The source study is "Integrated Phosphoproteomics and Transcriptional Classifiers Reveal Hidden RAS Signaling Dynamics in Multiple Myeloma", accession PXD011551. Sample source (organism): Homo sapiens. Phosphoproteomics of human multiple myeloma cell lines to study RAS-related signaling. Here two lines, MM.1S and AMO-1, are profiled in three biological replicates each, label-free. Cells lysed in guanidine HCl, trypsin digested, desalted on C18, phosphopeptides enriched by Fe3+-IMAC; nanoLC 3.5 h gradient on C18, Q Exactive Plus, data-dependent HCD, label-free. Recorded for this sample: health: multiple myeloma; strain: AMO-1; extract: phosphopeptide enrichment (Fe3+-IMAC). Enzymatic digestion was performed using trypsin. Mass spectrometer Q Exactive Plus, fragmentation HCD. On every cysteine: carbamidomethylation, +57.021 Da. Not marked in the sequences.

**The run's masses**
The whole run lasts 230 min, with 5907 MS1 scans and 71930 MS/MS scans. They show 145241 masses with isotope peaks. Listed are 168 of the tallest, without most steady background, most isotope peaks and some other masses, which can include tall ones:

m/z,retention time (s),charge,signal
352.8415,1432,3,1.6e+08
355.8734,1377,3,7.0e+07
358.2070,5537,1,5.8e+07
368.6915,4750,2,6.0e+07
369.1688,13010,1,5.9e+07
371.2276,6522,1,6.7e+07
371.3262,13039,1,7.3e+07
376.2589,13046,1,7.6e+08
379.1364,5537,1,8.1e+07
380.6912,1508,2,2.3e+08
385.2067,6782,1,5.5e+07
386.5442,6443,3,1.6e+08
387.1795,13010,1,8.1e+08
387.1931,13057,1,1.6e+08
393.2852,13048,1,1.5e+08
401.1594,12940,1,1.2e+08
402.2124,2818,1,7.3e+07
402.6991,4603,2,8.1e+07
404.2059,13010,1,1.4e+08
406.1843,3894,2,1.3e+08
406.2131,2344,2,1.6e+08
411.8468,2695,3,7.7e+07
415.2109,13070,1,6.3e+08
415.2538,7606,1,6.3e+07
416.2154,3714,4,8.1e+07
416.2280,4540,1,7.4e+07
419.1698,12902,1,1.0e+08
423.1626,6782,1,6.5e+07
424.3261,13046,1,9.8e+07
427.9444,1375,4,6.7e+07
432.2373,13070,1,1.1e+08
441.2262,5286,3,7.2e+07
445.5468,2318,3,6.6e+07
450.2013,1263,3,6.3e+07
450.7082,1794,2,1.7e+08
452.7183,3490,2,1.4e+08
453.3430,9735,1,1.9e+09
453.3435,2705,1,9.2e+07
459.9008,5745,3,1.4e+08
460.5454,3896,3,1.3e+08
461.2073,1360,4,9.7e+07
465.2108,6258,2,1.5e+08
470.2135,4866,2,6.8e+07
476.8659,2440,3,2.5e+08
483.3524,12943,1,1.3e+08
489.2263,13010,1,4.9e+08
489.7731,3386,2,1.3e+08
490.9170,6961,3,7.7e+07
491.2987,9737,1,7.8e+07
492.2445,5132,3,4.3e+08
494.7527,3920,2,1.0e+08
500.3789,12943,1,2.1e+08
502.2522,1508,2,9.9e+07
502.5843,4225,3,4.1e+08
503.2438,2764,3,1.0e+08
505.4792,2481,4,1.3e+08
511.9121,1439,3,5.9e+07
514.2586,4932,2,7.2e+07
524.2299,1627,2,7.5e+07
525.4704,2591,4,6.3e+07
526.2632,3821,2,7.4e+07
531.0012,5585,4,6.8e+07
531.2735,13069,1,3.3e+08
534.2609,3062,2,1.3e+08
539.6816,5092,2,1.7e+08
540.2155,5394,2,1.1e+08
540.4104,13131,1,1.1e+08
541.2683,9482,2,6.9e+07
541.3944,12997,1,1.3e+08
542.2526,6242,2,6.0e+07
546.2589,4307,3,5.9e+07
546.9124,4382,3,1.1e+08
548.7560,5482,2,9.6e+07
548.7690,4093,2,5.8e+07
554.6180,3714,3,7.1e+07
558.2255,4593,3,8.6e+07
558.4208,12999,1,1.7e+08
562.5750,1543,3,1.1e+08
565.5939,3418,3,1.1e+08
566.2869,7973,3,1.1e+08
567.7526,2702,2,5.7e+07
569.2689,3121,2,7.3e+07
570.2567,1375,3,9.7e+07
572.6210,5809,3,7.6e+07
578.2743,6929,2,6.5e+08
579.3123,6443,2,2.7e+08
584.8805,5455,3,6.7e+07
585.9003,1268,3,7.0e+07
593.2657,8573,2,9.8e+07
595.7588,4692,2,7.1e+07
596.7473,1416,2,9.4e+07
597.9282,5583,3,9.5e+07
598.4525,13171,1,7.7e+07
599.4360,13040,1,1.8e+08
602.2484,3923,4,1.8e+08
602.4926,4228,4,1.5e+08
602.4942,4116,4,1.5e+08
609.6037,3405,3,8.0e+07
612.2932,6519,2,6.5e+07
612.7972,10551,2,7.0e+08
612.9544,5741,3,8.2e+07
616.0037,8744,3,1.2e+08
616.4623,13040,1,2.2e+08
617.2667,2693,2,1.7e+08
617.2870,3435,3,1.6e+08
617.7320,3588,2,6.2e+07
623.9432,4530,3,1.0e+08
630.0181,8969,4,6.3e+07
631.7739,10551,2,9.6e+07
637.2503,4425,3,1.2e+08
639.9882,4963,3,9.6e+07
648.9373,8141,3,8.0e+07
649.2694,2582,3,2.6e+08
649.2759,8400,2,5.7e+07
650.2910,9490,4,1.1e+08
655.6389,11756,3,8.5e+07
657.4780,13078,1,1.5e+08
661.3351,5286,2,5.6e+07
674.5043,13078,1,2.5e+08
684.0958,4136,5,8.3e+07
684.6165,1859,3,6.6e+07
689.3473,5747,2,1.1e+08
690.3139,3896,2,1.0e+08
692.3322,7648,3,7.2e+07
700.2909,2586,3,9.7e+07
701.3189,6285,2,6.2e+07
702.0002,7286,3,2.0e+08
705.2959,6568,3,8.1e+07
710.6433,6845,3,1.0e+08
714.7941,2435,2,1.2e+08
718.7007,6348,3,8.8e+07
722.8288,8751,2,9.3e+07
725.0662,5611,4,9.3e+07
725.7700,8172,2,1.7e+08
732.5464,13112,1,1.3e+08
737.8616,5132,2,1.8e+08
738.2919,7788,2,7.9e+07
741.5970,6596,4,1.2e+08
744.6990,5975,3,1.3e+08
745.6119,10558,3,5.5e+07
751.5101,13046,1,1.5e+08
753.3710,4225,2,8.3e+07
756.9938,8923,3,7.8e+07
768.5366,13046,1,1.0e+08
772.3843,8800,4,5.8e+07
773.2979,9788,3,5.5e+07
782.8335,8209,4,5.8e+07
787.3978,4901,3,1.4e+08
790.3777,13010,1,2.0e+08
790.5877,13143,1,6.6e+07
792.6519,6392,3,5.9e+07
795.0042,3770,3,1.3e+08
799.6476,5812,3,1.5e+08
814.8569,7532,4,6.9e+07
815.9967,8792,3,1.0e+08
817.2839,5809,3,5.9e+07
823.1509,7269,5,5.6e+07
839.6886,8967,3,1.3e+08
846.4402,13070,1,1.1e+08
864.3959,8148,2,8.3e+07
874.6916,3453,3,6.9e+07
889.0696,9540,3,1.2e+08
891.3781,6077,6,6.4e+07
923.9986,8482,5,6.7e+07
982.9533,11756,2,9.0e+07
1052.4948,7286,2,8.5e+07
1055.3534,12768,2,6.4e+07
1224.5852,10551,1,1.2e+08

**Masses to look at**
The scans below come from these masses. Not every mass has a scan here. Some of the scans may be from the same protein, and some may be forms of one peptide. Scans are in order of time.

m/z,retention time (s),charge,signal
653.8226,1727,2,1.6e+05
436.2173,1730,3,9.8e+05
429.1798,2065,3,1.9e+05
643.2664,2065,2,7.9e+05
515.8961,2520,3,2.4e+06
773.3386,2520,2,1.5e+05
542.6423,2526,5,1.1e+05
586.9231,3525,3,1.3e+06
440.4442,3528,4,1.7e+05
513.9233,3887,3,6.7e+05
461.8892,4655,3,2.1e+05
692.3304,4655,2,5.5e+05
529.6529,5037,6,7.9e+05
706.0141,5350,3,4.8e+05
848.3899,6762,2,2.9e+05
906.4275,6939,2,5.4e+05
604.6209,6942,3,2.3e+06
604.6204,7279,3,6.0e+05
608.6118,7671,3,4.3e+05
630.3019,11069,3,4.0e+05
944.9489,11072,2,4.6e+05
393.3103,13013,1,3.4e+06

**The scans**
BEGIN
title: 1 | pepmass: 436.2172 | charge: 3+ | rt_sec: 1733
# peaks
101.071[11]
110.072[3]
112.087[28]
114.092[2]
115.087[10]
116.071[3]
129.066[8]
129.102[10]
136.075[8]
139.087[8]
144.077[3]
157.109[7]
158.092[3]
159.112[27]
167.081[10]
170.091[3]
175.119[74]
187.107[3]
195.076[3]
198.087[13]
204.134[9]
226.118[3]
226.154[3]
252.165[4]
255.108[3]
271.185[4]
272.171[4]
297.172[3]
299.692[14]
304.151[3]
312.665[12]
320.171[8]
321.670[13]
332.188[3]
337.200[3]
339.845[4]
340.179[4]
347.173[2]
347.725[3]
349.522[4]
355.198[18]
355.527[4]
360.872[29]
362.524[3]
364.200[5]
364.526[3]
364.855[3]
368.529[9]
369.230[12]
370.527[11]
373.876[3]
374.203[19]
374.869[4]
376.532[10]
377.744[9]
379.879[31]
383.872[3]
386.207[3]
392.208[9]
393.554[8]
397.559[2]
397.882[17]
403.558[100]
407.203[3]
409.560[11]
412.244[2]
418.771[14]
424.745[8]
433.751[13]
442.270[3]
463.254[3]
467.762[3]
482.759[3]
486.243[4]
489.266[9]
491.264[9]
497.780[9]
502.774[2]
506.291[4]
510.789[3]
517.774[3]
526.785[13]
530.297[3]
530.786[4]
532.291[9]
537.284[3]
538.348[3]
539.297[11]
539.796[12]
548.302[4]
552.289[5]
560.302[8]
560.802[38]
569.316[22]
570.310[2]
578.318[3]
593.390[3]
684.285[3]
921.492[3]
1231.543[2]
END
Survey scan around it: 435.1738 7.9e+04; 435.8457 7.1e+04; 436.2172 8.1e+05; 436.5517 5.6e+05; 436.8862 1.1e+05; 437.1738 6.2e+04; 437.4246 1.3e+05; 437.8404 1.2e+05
Fragment assignments: 403.558 precursor-H3PO4³⁺; 175.119 y1; 112.087 imm(R-NH3); 569.316 y10-H3PO4²⁺; 299.692 y5²⁺; 198.087 b3-H3PO4; 433.751 y7-NH3²⁺; 369.230 y6-NH3²⁺; 101.071 a2; 377.744 y6²⁺; 497.780 y8-NH3²⁺; 129.066 b2; 157.109 y1-H2O; 506.291 y8²⁺; 271.185 y4²⁺; 158.092 y1-NH3; 517.774 b10-H3PO4²⁺; 442.270 y7²⁺
Likeliest peptide: AGS[Phospho]QERGPLRR (confidence 0.99)

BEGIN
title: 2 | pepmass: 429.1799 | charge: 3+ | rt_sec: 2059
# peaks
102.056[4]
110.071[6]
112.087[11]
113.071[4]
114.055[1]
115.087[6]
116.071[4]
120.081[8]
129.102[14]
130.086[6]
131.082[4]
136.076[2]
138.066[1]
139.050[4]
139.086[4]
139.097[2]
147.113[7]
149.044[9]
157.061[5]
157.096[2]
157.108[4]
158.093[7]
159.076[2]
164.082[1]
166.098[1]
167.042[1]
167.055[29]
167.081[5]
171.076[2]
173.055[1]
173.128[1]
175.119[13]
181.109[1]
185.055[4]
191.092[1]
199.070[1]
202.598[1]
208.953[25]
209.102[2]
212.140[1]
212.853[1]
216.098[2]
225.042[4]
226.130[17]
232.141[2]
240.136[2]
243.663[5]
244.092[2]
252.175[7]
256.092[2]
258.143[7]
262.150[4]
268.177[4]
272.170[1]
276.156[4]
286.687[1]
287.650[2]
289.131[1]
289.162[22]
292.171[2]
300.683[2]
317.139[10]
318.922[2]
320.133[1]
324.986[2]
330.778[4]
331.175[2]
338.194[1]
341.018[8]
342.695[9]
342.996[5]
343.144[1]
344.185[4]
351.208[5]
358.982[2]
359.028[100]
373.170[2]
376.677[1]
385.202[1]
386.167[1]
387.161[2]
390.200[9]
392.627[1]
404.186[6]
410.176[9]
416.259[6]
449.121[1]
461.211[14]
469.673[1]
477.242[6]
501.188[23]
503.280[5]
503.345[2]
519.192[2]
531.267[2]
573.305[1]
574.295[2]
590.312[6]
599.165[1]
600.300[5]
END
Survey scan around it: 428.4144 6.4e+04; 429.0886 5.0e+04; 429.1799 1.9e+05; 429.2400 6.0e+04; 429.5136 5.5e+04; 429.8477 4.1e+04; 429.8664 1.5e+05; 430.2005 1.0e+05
Fragment assignments: 501.188 b4-H3PO4; 129.102 y1-H2O; 112.087 imm(R-NH3); 317.139 b2; 390.200 y3; 147.113 y1; 258.143 y2-H2O; 130.086 y1-NH3; 590.312 y5; 503.280 y4; 102.056 imm(E); 276.156 y2; 344.185 y6²⁺; 159.076 b2²⁺; 373.170 y3-NH3; 599.165 b4; 386.167 b3-H3PO4; 343.144 b6-H3PO4²⁺
Likeliest peptide: RCS[Phospho]DPSLNEK (confidence 0.99)

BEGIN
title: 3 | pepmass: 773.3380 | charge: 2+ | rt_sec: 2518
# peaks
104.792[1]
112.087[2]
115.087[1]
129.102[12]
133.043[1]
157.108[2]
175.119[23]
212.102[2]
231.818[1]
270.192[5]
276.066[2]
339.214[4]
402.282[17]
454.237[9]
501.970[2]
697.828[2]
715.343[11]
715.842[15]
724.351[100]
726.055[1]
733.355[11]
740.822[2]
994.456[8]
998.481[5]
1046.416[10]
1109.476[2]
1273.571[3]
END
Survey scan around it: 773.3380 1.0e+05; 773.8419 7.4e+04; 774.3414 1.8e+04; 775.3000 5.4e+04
Fragment assignments: 724.351 precursor-H3PO4²⁺; 175.119 y1; 402.282 y3; 1046.416 b9-H3PO4; 454.237 b4-H3PO4; 994.456 y8; 270.192 b2; 339.214 b3-H3PO4; 1273.571 b11-H3PO4; 112.087 imm(R-NH3); 276.066 internal-DC; 157.108 y1-H2O; 133.043 imm(C(cam))
Likeliest peptide: RLS[Phospho]DCESTDVKR (confidence 0.90)

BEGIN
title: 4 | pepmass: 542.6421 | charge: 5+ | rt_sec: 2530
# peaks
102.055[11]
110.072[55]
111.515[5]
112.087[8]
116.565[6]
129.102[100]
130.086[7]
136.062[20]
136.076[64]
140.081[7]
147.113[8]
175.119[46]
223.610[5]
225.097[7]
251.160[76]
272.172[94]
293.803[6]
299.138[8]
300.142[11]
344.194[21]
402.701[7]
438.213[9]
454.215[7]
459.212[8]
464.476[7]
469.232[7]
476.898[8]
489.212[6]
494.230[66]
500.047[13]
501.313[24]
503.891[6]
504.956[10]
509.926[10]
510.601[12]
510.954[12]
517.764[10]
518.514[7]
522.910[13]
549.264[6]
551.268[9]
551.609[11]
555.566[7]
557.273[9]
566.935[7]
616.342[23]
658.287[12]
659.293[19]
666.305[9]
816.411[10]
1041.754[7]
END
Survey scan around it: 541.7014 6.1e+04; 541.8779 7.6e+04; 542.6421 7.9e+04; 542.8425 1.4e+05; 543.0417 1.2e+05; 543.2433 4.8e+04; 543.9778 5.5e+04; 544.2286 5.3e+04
Fragment assignments: nothing assigned
Likeliest peptide: no peptide assigned

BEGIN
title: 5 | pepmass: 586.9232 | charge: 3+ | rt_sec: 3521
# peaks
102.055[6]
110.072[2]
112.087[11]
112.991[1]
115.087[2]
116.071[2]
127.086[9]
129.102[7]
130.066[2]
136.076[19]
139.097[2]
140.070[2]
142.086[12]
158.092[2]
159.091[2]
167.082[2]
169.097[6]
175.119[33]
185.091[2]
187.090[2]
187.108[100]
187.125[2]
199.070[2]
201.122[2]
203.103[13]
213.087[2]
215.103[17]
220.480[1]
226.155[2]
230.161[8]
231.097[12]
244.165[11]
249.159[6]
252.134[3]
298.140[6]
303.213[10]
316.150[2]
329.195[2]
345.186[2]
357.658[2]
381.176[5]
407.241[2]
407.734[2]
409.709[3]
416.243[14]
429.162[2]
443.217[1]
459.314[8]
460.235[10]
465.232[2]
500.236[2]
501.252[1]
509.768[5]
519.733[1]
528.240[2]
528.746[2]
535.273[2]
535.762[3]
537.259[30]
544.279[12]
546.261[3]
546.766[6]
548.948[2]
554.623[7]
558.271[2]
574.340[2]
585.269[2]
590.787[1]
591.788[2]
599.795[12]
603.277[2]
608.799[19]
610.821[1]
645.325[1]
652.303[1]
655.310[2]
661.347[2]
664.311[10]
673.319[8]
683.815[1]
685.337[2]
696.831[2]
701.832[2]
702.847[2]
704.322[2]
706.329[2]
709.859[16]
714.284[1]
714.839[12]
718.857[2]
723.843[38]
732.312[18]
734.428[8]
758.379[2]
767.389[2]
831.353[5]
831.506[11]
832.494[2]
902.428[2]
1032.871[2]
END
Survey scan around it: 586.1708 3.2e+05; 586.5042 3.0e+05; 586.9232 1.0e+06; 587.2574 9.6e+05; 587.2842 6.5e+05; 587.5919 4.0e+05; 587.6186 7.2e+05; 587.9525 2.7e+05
Fragment assignments: 187.108 a2; 723.843 y12-H3PO4²⁺; 175.119 y1; 608.799 y10-H3PO4²⁺; 215.103 b2; 203.103 internal-TE-CO; 231.097 internal-TE; 544.279 y9-H3PO4²⁺; 112.087 imm(R-NH3); 460.235 y7²⁺; 230.161 y3²⁺; 673.319 y11-H3PO4²⁺; 459.314 y3; 102.055 imm(E); 298.140 b3-H2O; 509.768 y8²⁺; 409.709 y6²⁺; 574.340 y4; 158.092 y1-NH3; 316.150 b3; 345.186 y5²⁺; 213.087 internal-TE-H2O; 201.122 internal-VT; 902.428 y7-NH3; 501.252 y8-NH3²⁺
Likeliest peptide: DVTEES[Phospho]VTEDDKRR (confidence 0.99)

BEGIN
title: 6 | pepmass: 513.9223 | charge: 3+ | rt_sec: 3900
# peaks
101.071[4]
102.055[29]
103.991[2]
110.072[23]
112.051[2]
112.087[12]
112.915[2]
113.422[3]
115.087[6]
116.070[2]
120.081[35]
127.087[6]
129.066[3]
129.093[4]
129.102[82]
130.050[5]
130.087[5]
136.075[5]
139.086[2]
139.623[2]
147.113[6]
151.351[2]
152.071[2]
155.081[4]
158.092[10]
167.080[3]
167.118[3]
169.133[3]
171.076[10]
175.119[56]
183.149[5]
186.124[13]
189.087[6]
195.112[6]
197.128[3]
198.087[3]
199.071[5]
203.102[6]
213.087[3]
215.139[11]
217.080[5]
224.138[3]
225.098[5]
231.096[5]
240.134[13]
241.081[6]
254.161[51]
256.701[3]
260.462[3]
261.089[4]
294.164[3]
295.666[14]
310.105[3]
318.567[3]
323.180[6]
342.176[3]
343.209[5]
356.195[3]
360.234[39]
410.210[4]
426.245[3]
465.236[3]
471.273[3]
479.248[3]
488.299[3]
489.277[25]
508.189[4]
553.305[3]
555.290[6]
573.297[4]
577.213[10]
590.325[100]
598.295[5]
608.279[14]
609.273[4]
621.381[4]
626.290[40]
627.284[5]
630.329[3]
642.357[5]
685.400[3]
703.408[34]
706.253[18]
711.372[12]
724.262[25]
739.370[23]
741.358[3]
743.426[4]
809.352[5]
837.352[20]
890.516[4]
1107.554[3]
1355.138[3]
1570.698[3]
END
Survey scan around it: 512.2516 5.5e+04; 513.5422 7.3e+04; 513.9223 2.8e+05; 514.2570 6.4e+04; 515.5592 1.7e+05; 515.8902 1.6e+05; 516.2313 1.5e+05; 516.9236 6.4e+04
Fragment assignments: 590.325 y5; 175.119 y1; 254.161 b2; 626.290 b6-H3PO4; 360.234 y3; 703.408 y6; 102.055 imm(E); 489.277 y4; 724.262 b6; 739.370 b7-H3PO4; 837.352 b7; 706.253 b6-H2O; 295.666 y5²⁺; 186.124 internal-GK; 112.087 imm(R-NH3); 215.139 internal-IT; 158.092 y1-NH3; 577.213 b5-H2O; 203.102 internal-TE-CO; 323.180 b3-H3PO4; 189.087 internal-SE-CO; 809.352 a7; 343.209 y3-NH3; 217.080 internal-SE; 231.096 internal-TE; 199.071 internal-SE-H2O; 573.297 y5-NH3; 508.189 b4; 410.210 b4-H3PO4; 197.128 internal-IT-H2O; 685.400 y6-H2O; 213.087 internal-TE-H2O
Likeliest peptide: RPS[Phospho]SSEIITEGKR (confidence 0.80) / RPSS[Phospho]SEIITEGKR (confidence 0.20)
Localization is not certain.

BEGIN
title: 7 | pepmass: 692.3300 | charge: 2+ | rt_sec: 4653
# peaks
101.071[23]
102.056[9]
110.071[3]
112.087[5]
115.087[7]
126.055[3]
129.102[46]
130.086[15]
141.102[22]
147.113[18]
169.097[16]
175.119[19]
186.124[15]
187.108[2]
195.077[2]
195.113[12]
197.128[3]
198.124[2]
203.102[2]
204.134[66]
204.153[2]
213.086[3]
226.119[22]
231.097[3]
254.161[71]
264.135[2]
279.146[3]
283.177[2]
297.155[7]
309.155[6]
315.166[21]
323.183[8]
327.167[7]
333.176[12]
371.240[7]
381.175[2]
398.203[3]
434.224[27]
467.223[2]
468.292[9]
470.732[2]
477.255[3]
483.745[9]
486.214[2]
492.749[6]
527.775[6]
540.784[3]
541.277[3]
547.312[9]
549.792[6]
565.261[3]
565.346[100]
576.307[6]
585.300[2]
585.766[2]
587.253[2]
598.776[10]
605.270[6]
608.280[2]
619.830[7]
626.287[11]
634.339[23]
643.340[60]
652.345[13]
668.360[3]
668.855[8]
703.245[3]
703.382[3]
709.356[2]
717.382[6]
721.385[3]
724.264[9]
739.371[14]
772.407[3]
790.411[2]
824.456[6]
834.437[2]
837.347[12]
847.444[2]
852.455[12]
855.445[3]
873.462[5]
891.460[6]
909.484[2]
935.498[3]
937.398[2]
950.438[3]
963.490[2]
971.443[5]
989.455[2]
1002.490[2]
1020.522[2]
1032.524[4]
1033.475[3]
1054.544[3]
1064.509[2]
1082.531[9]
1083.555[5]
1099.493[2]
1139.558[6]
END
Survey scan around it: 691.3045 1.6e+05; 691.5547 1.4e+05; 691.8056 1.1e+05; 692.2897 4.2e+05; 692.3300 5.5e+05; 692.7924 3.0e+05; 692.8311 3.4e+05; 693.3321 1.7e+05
Fragment assignments: 254.161 b2; 204.134 y2; 643.340 precursor-H3PO4²⁺; 129.102 y1-H2O; 434.224 y4; 315.166 y3-H2O; 147.113 y1; 186.124 y2-H2O; 130.086 y1-NH3; 739.371 b7-H3PO4; 852.455 b8-H3PO4; 837.347 b7; 333.176 y3; 626.287 b6-H3PO4; 102.056 imm(E); 547.312 y5; 724.264 b6; 1082.531 b10-H3PO4; 323.183 b3-H3PO4; 1139.558 b11-H3PO4; 605.270 y11-H2O²⁺; 112.087 imm(R-NH3); 1032.524 y10-H3PO4; 772.407 y7-NH3; 1033.475 b9-H2O; 213.086 internal-TE-H2O; 231.097 internal-TE; 950.438 b8; 477.255 b9-H3PO4²⁺; 963.490 y9; 203.102 internal-TE-CO; 187.108 y2-NH3
Likeliest peptide: RPS[Phospho]SSEIITEGK (confidence 0.85) / RPSS[Phospho]SEIITEGK (confidence 0.05) / RPSSS[Phospho]EIITEGK (confidence 0.05)
Localization is not certain.

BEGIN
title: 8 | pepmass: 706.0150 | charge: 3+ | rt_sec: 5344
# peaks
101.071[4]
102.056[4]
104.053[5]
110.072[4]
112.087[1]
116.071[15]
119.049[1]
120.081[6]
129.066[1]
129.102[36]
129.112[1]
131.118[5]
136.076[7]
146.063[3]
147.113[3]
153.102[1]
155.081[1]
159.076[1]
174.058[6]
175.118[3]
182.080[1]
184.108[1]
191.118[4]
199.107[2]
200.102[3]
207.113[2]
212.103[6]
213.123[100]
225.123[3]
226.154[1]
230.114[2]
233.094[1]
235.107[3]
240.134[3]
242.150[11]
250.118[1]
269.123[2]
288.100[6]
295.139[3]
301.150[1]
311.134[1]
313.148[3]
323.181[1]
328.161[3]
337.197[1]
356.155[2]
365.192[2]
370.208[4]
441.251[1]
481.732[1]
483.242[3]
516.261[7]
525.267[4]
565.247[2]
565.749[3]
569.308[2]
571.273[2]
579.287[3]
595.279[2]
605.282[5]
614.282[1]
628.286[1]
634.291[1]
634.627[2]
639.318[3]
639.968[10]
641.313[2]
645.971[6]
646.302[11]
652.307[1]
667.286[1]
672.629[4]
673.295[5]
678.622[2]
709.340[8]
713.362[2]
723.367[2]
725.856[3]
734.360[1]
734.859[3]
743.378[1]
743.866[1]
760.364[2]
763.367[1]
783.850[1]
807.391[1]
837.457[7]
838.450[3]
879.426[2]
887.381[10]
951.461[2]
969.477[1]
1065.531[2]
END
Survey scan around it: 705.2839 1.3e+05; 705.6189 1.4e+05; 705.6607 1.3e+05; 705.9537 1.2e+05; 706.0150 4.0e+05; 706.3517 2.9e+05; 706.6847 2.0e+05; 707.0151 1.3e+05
Fragment assignments: 213.123 y2; 116.071 y1; 242.150 b2; 837.457 b8-H2O; 104.053 imm(M); 673.295 y12-NH3²⁺; 101.071 imm(Q); 370.208 b3; 225.123 b2-NH3; 313.148 internal-PNT; 328.161 internal-QQA; 295.139 internal-PNT-H2O; 838.450 b8-NH3; 569.308 b5; 807.391 y8-H3PO4; 441.251 b4; 301.150 internal-TQA
Likeliest peptide: LQQAQKGTPMKPNTQAT[Phospho]PP (confidence 0.60) / LQQAQKGTPMKPNT[Phospho]QATPP (confidence 0.15) / LQQAQKGT[Phospho]PMKPNTQATPP (confidence 0.15)
Localization is not certain.

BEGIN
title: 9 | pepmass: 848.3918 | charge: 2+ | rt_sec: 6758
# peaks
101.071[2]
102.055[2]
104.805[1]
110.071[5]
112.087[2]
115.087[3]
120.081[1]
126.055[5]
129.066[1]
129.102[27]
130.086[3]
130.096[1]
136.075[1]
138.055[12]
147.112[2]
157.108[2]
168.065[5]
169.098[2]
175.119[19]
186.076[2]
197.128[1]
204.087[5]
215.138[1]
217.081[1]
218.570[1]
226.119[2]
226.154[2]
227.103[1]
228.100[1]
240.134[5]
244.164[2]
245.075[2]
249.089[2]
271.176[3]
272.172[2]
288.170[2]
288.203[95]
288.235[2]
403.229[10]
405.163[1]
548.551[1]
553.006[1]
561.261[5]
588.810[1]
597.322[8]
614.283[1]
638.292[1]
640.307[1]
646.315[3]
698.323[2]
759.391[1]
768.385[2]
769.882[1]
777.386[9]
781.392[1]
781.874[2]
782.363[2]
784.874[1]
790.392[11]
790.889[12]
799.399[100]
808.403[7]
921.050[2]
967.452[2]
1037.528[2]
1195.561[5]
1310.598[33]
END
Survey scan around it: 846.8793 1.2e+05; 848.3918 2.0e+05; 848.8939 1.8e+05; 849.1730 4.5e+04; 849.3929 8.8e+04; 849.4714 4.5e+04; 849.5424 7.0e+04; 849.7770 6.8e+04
Fragment assignments: 799.399 precursor-H3PO4²⁺; 288.203 y2; 1310.598 b12-H3PO4; 175.119 y1; 403.229 y3; 597.322 y10-H3PO4²⁺; 561.261 b5; 1195.561 b11-H3PO4; 110.071 imm(H); 646.315 y10²⁺; 271.176 y2-NH3; 1037.528 y9-H3PO4; 112.087 imm(R-NH3); 967.452 b9-H3PO4; 698.323 b6; 157.108 y1-H2O; 405.163 b4; 217.081 internal-TD
Likeliest peptide: TSTDRHS[Phospho]LSLDDIR (confidence 0.60) / TSTDRHSLS[Phospho]LDDIR (confidence 0.40)
Localization is not certain.

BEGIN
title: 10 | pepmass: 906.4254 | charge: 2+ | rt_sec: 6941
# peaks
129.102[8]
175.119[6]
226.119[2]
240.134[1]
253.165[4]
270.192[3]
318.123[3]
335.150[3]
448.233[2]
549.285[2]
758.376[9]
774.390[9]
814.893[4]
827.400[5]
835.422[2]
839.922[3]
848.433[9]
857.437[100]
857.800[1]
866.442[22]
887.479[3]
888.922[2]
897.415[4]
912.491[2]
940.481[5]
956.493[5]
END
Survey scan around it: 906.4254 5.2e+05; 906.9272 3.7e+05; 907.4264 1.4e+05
Fragment assignments: 857.437 precursor-H3PO4²⁺; 774.390 y6; 758.376 b7; 175.119 y1; 956.493 y8-H3PO4; 827.400 b8-H3PO4; 940.481 b9-H3PO4; 253.165 b2-NH3; 897.415 precursor-H2O²⁺; 887.479 y7; 318.123 y2-NH3; 270.192 b2; 335.150 y2; 226.119 internal-PQ; 448.233 y3; 549.285 y4
Likeliest peptide: LRGQSTDS[Phospho]LPQTICR (confidence 0.99)

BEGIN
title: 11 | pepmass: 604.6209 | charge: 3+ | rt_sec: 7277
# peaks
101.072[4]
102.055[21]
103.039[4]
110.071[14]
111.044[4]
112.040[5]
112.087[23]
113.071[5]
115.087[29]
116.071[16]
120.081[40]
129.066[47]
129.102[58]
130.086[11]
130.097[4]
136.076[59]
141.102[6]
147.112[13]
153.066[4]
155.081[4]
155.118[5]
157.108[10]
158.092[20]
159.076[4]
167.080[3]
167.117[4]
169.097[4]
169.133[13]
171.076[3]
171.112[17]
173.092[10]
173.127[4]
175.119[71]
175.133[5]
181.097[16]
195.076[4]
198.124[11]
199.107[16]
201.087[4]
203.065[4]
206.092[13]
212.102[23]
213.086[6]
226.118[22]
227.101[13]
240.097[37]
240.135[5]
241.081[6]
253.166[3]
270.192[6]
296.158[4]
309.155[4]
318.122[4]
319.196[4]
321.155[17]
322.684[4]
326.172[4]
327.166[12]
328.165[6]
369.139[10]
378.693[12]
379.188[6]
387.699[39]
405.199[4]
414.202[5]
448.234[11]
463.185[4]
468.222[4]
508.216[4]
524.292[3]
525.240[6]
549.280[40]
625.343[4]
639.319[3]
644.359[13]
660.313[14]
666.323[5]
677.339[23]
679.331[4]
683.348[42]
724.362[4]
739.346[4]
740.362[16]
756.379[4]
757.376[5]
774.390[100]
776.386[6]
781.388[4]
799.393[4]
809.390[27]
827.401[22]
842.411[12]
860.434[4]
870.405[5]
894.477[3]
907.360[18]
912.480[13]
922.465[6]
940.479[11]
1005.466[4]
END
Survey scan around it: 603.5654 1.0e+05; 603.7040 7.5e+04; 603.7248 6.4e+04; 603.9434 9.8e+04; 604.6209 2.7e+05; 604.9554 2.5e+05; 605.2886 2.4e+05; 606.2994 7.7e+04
The same neutral mass as scan 10, in a different charge state, but 6 min later. A modification may sit on another residue here, which would move the fragments between the two sites. Recurring here: scan 10's b2, y1, y3, y4 and y6.
Fragment assignments: 774.390 y6; 175.119 y1; 549.280 y4; 387.699 y6²⁺; 677.339 y5; 112.087 imm(R-NH3); 827.401 b8-H3PO4; 158.092 y1-NH3; 907.360 b8-H2O; 740.362 b7-H3PO4; 660.313 y5-NH3; 378.693 y6-H2O²⁺; 327.166 internal-PQT; 448.234 y3; 940.479 b9-H3PO4; 157.108 y1-H2O; 379.188 y6-NH3²⁺; 270.192 b2; 414.202 b8-H3PO4²⁺; 756.379 y6-H2O; 625.343 b6-H3PO4; 318.122 y2-NH3; 309.155 internal-PQT-H2O; 101.072 imm(Q); 253.166 b2-NH3; 524.292 b5-H3PO4
Likeliest peptide: LRGQS[Phospho]TDSLPQTICR (confidence 0.55) / LRGQST[Phospho]DSLPQTICR (confidence 0.40)
Localization is not certain.

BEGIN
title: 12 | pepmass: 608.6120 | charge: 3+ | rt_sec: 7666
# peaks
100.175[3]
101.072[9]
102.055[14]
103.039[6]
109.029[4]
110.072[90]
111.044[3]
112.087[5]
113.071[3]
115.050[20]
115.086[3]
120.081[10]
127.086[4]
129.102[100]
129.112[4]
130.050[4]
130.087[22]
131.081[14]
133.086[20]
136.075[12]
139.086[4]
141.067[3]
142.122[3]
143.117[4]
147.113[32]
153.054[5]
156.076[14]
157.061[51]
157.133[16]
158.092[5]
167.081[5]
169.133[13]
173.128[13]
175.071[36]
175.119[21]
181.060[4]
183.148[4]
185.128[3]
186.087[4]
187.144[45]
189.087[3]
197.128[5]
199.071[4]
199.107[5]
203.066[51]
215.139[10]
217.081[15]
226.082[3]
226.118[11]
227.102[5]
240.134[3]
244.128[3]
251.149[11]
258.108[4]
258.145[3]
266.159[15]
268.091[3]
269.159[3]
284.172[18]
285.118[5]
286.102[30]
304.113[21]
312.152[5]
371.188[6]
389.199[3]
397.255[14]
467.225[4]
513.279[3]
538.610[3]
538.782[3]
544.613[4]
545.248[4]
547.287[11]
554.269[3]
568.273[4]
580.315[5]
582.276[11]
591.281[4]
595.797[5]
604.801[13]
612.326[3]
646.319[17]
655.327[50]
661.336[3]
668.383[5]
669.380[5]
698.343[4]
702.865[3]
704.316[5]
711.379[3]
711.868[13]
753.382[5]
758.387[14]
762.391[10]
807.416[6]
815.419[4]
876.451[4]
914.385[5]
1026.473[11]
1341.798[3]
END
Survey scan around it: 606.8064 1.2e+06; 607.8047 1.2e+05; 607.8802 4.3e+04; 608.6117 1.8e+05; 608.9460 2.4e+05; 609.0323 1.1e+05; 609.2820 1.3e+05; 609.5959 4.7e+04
Fragment assignments: 129.102 y1-H2O; 110.072 imm(H); 203.066 b2; 655.327 y11-H3PO4²⁺; 175.071 a2; 147.113 y1; 286.102 b3-H2O; 130.087 y1-NH3; 304.113 b3; 284.172 y2; 266.159 y2-H2O; 397.255 y3; 711.868 y12-H3PO4²⁺; 604.801 y10-H3PO4²⁺; 547.287 y9-H3PO4²⁺; 762.391 y13-H3PO4²⁺; 101.072 imm(Q); 112.087 imm(R-NH3); 668.383 y5; 704.316 y11²⁺; 129.112 imm(R); 513.279 internal-QIDR
Likeliest peptide: SDTLTDS[Phospho]QIDRDLHK (confidence 0.98)

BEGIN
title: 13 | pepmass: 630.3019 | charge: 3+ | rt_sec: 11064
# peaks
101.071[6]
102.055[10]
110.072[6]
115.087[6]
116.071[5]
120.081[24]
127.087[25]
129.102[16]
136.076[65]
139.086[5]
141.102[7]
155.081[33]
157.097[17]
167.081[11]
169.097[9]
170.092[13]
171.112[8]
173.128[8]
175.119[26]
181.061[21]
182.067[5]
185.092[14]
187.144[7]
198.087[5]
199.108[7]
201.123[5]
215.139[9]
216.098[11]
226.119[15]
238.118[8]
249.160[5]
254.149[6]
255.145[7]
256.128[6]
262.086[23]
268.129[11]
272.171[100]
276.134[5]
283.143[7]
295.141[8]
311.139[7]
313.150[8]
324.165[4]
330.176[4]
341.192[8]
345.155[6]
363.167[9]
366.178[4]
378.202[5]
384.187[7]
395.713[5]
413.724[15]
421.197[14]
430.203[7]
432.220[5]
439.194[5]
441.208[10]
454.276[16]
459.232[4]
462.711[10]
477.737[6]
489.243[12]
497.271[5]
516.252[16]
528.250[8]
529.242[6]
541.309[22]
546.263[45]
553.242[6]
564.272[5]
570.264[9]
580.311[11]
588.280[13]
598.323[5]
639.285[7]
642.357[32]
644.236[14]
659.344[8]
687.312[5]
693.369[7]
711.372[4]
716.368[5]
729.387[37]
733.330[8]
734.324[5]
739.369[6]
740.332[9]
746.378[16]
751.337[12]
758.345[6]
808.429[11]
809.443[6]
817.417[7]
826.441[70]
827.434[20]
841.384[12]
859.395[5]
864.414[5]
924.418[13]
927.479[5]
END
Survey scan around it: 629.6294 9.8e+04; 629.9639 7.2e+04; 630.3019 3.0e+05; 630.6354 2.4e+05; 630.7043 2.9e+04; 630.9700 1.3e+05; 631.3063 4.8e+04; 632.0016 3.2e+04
Fragment assignments: 272.171 y2; 826.441 y8-H3PO4; 136.076 imm(Y); 729.387 y7-H3PO4; 155.081 b2; 642.357 y6-H3PO4; 175.119 y1; 127.087 a2; 120.081 imm(F); 541.309 y5-H3PO4; 157.097 internal-PS-CO; 454.276 y4-H3PO4; 413.724 y8-H3PO4²⁺; 226.119 b3; 185.092 internal-PS; 924.418 y8; 588.280 b6; 751.337 b7; 167.081 internal-PS-H2O; 216.098 internal-SQ; 462.711 y8²⁺; 441.208 b5; 215.139 internal-IT; 363.167 internal-SQF; 169.097 internal-PA; 570.264 b6-H2O; 740.332 y6; 313.150 b4; 238.118 internal-PAS-H2O; 341.192 y3-H3PO4; 173.128 internal-SL-CO; 171.112 internal-TP-CO; 295.141 b4-H2O; 733.330 b7-H2O; 187.144 internal-IT-CO; 384.187 internal-PASQ; 639.285 y5; 141.102 internal-PA-CO; 199.108 internal-TP; 311.139 y5-H2O²⁺; 255.145 y2-NH3; 345.155 internal-SQF-H2O; 256.128 internal-PAS; 101.071 imm(Q); 927.479 y9-H3PO4; 201.123 internal-SL; 378.202 internal-YIT; 859.395 y15-NH3²⁺; 276.134 internal-QF; 198.087 internal-SQ-H2O; 439.194 internal-QFY
Likeliest peptide: GPASQFYITPSTSLS[Phospho]PR (confidence 0.99)

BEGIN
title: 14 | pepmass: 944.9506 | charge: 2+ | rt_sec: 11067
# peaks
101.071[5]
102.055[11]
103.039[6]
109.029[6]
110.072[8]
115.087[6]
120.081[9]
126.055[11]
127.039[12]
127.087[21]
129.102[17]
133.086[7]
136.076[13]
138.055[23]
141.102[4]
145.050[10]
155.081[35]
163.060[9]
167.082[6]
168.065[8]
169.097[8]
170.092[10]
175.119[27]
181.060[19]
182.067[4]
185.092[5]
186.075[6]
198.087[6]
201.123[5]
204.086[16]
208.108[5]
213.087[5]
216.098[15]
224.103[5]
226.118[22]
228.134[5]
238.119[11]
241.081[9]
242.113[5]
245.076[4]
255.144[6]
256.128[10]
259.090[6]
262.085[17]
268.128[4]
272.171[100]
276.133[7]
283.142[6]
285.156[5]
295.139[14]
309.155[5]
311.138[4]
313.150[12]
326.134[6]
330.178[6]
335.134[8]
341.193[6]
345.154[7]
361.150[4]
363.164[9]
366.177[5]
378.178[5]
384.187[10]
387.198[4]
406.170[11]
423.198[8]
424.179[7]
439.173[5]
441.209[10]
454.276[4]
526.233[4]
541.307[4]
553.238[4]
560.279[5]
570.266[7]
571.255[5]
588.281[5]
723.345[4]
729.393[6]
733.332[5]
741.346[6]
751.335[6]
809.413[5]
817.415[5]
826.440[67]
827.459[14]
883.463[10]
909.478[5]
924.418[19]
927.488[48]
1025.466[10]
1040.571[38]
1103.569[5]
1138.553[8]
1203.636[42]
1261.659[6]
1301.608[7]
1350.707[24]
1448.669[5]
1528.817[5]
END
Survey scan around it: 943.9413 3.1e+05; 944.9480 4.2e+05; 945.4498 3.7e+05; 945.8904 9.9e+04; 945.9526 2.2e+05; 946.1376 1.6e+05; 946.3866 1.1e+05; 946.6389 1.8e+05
The same neutral mass as scan 13, in a different charge state and at about the same time. Recurring here: that scan's b3, b4, b5, b6, b7, y1, y2 and y8.
Fragment assignments: 272.171 y2; 826.440 y8-H3PO4; 927.488 y9-H3PO4; 1203.636 y11-H3PO4; 1040.571 y10-H3PO4; 155.081 b2; 175.119 y1; 1350.707 y12-H3PO4; 226.118 b3; 127.087 a2; 924.418 y8; 216.098 internal-SQ; 295.139 b4-H2O; 136.076 imm(Y); 313.150 b4; 238.119 internal-PAS-H2O; 256.128 internal-PAS; 1025.466 y9; 441.209 b5; 384.187 internal-PASQ; 363.164 internal-SQF; 120.081 imm(F); 169.097 internal-PA; 423.198 b5-H2O; 1138.553 y10; 1301.608 y11; 424.179 b5-NH3; 570.266 b6-H2O; 345.154 internal-SQF-H2O; 276.133 internal-QF; 751.335 b7; 283.142 internal-FY-CO; 198.087 internal-SQ-H2O; 729.393 y7-H3PO4; 255.144 y2-NH3; 167.082 internal-PS-H2O; 341.193 y3-H3PO4; 285.156 a4; 588.281 b6; 733.332 b7-H2O; 185.092 internal-PS; 201.123 internal-SL; 1448.669 y12; 101.071 imm(Q); 208.108 b3-H2O; 571.255 b6-NH3; 439.173 y3; 560.279 a6; 454.276 y4-H3PO4; 141.102 internal-PA-CO; 541.307 y5-H3PO4; 723.345 a7; 311.138 internal-FY
Likeliest peptide: GPASQFYITPSTSLS[Phospho]PR (confidence 0.99)

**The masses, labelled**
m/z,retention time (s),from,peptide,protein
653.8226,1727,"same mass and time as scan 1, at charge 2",AGS[Phospho]QERGPLRR,YLPM1
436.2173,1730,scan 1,AGS[Phospho]QERGPLRR,YLPM1
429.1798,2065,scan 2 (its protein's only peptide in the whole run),RCS[Phospho]DPSLNEK,MTMR3 (rests on one peptide)
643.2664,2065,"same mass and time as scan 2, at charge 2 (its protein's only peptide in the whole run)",RCS[Phospho]DPSLNEK,MTMR3 (rests on one peptide)
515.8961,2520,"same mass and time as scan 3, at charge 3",RLS[Phospho]DCESTDVKR,SETX
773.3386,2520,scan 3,RLS[Phospho]DCESTDVKR,SETX
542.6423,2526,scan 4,unlabelled,-
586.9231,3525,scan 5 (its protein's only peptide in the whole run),DVTEES[Phospho]VTEDDKRR,OCC1 (rests on one peptide)
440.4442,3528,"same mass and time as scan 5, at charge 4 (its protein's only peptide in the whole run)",DVTEES[Phospho]VTEDDKRR,OCC1 (rests on one peptide)
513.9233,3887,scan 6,RPS[Phospho]SSEIITEGKR (site uncertain),SENP7
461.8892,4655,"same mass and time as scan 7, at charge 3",RPS[Phospho]SSEIITEGK (site uncertain),SENP7
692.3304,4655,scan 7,RPS[Phospho]SSEIITEGK (site uncertain),SENP7
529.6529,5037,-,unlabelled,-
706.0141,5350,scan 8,LQQAQKGTPMKPNTQAT[Phospho]PP (site uncertain),ICAM1
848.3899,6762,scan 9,TSTDRHS[Phospho]LSLDDIR (site uncertain),FRMD6
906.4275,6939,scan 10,LRGQSTDS[Phospho]LPQTICR,FRMD6
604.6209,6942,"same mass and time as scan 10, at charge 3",LRGQSTDS[Phospho]LPQTICR,FRMD6
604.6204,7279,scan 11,LRGQS[Phospho]TDSLPQTICR (site uncertain),FRMD6
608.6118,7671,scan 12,SDTLTDS[Phospho]QIDRDLHK,SETX
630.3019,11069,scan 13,GPASQFYITPSTSLS[Phospho]PR,YLPM1
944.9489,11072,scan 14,GPASQFYITPSTSLS[Phospho]PR,YLPM1
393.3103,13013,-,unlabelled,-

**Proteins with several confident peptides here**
- Scans 1, 13 and 14: 2 peptides of YLP motif-containing protein 1 (YLPM1, P49750). These scans cover residues 815-831 and 1117-1127 of its 2146 residues.
- Scans 3 and 12: 2 peptides of Probable helicase senataxin (SETX, Q7Z333). These scans cover residues 950-964 and 1364-1375 of its 2677 residues.
- Scans 6 and 7: 2 peptides of Sentrin-specific protease 7 (SENP7, Q9BQF6). These scans cover residues 9-21 of its 1050 residues.
- Scans 9, 10 and 11: 2 peptides of FERM domain-containing protein 6 (FRMD6, Q96NE9). These scans cover residues 518-532 and 536-549 of its 622 residues.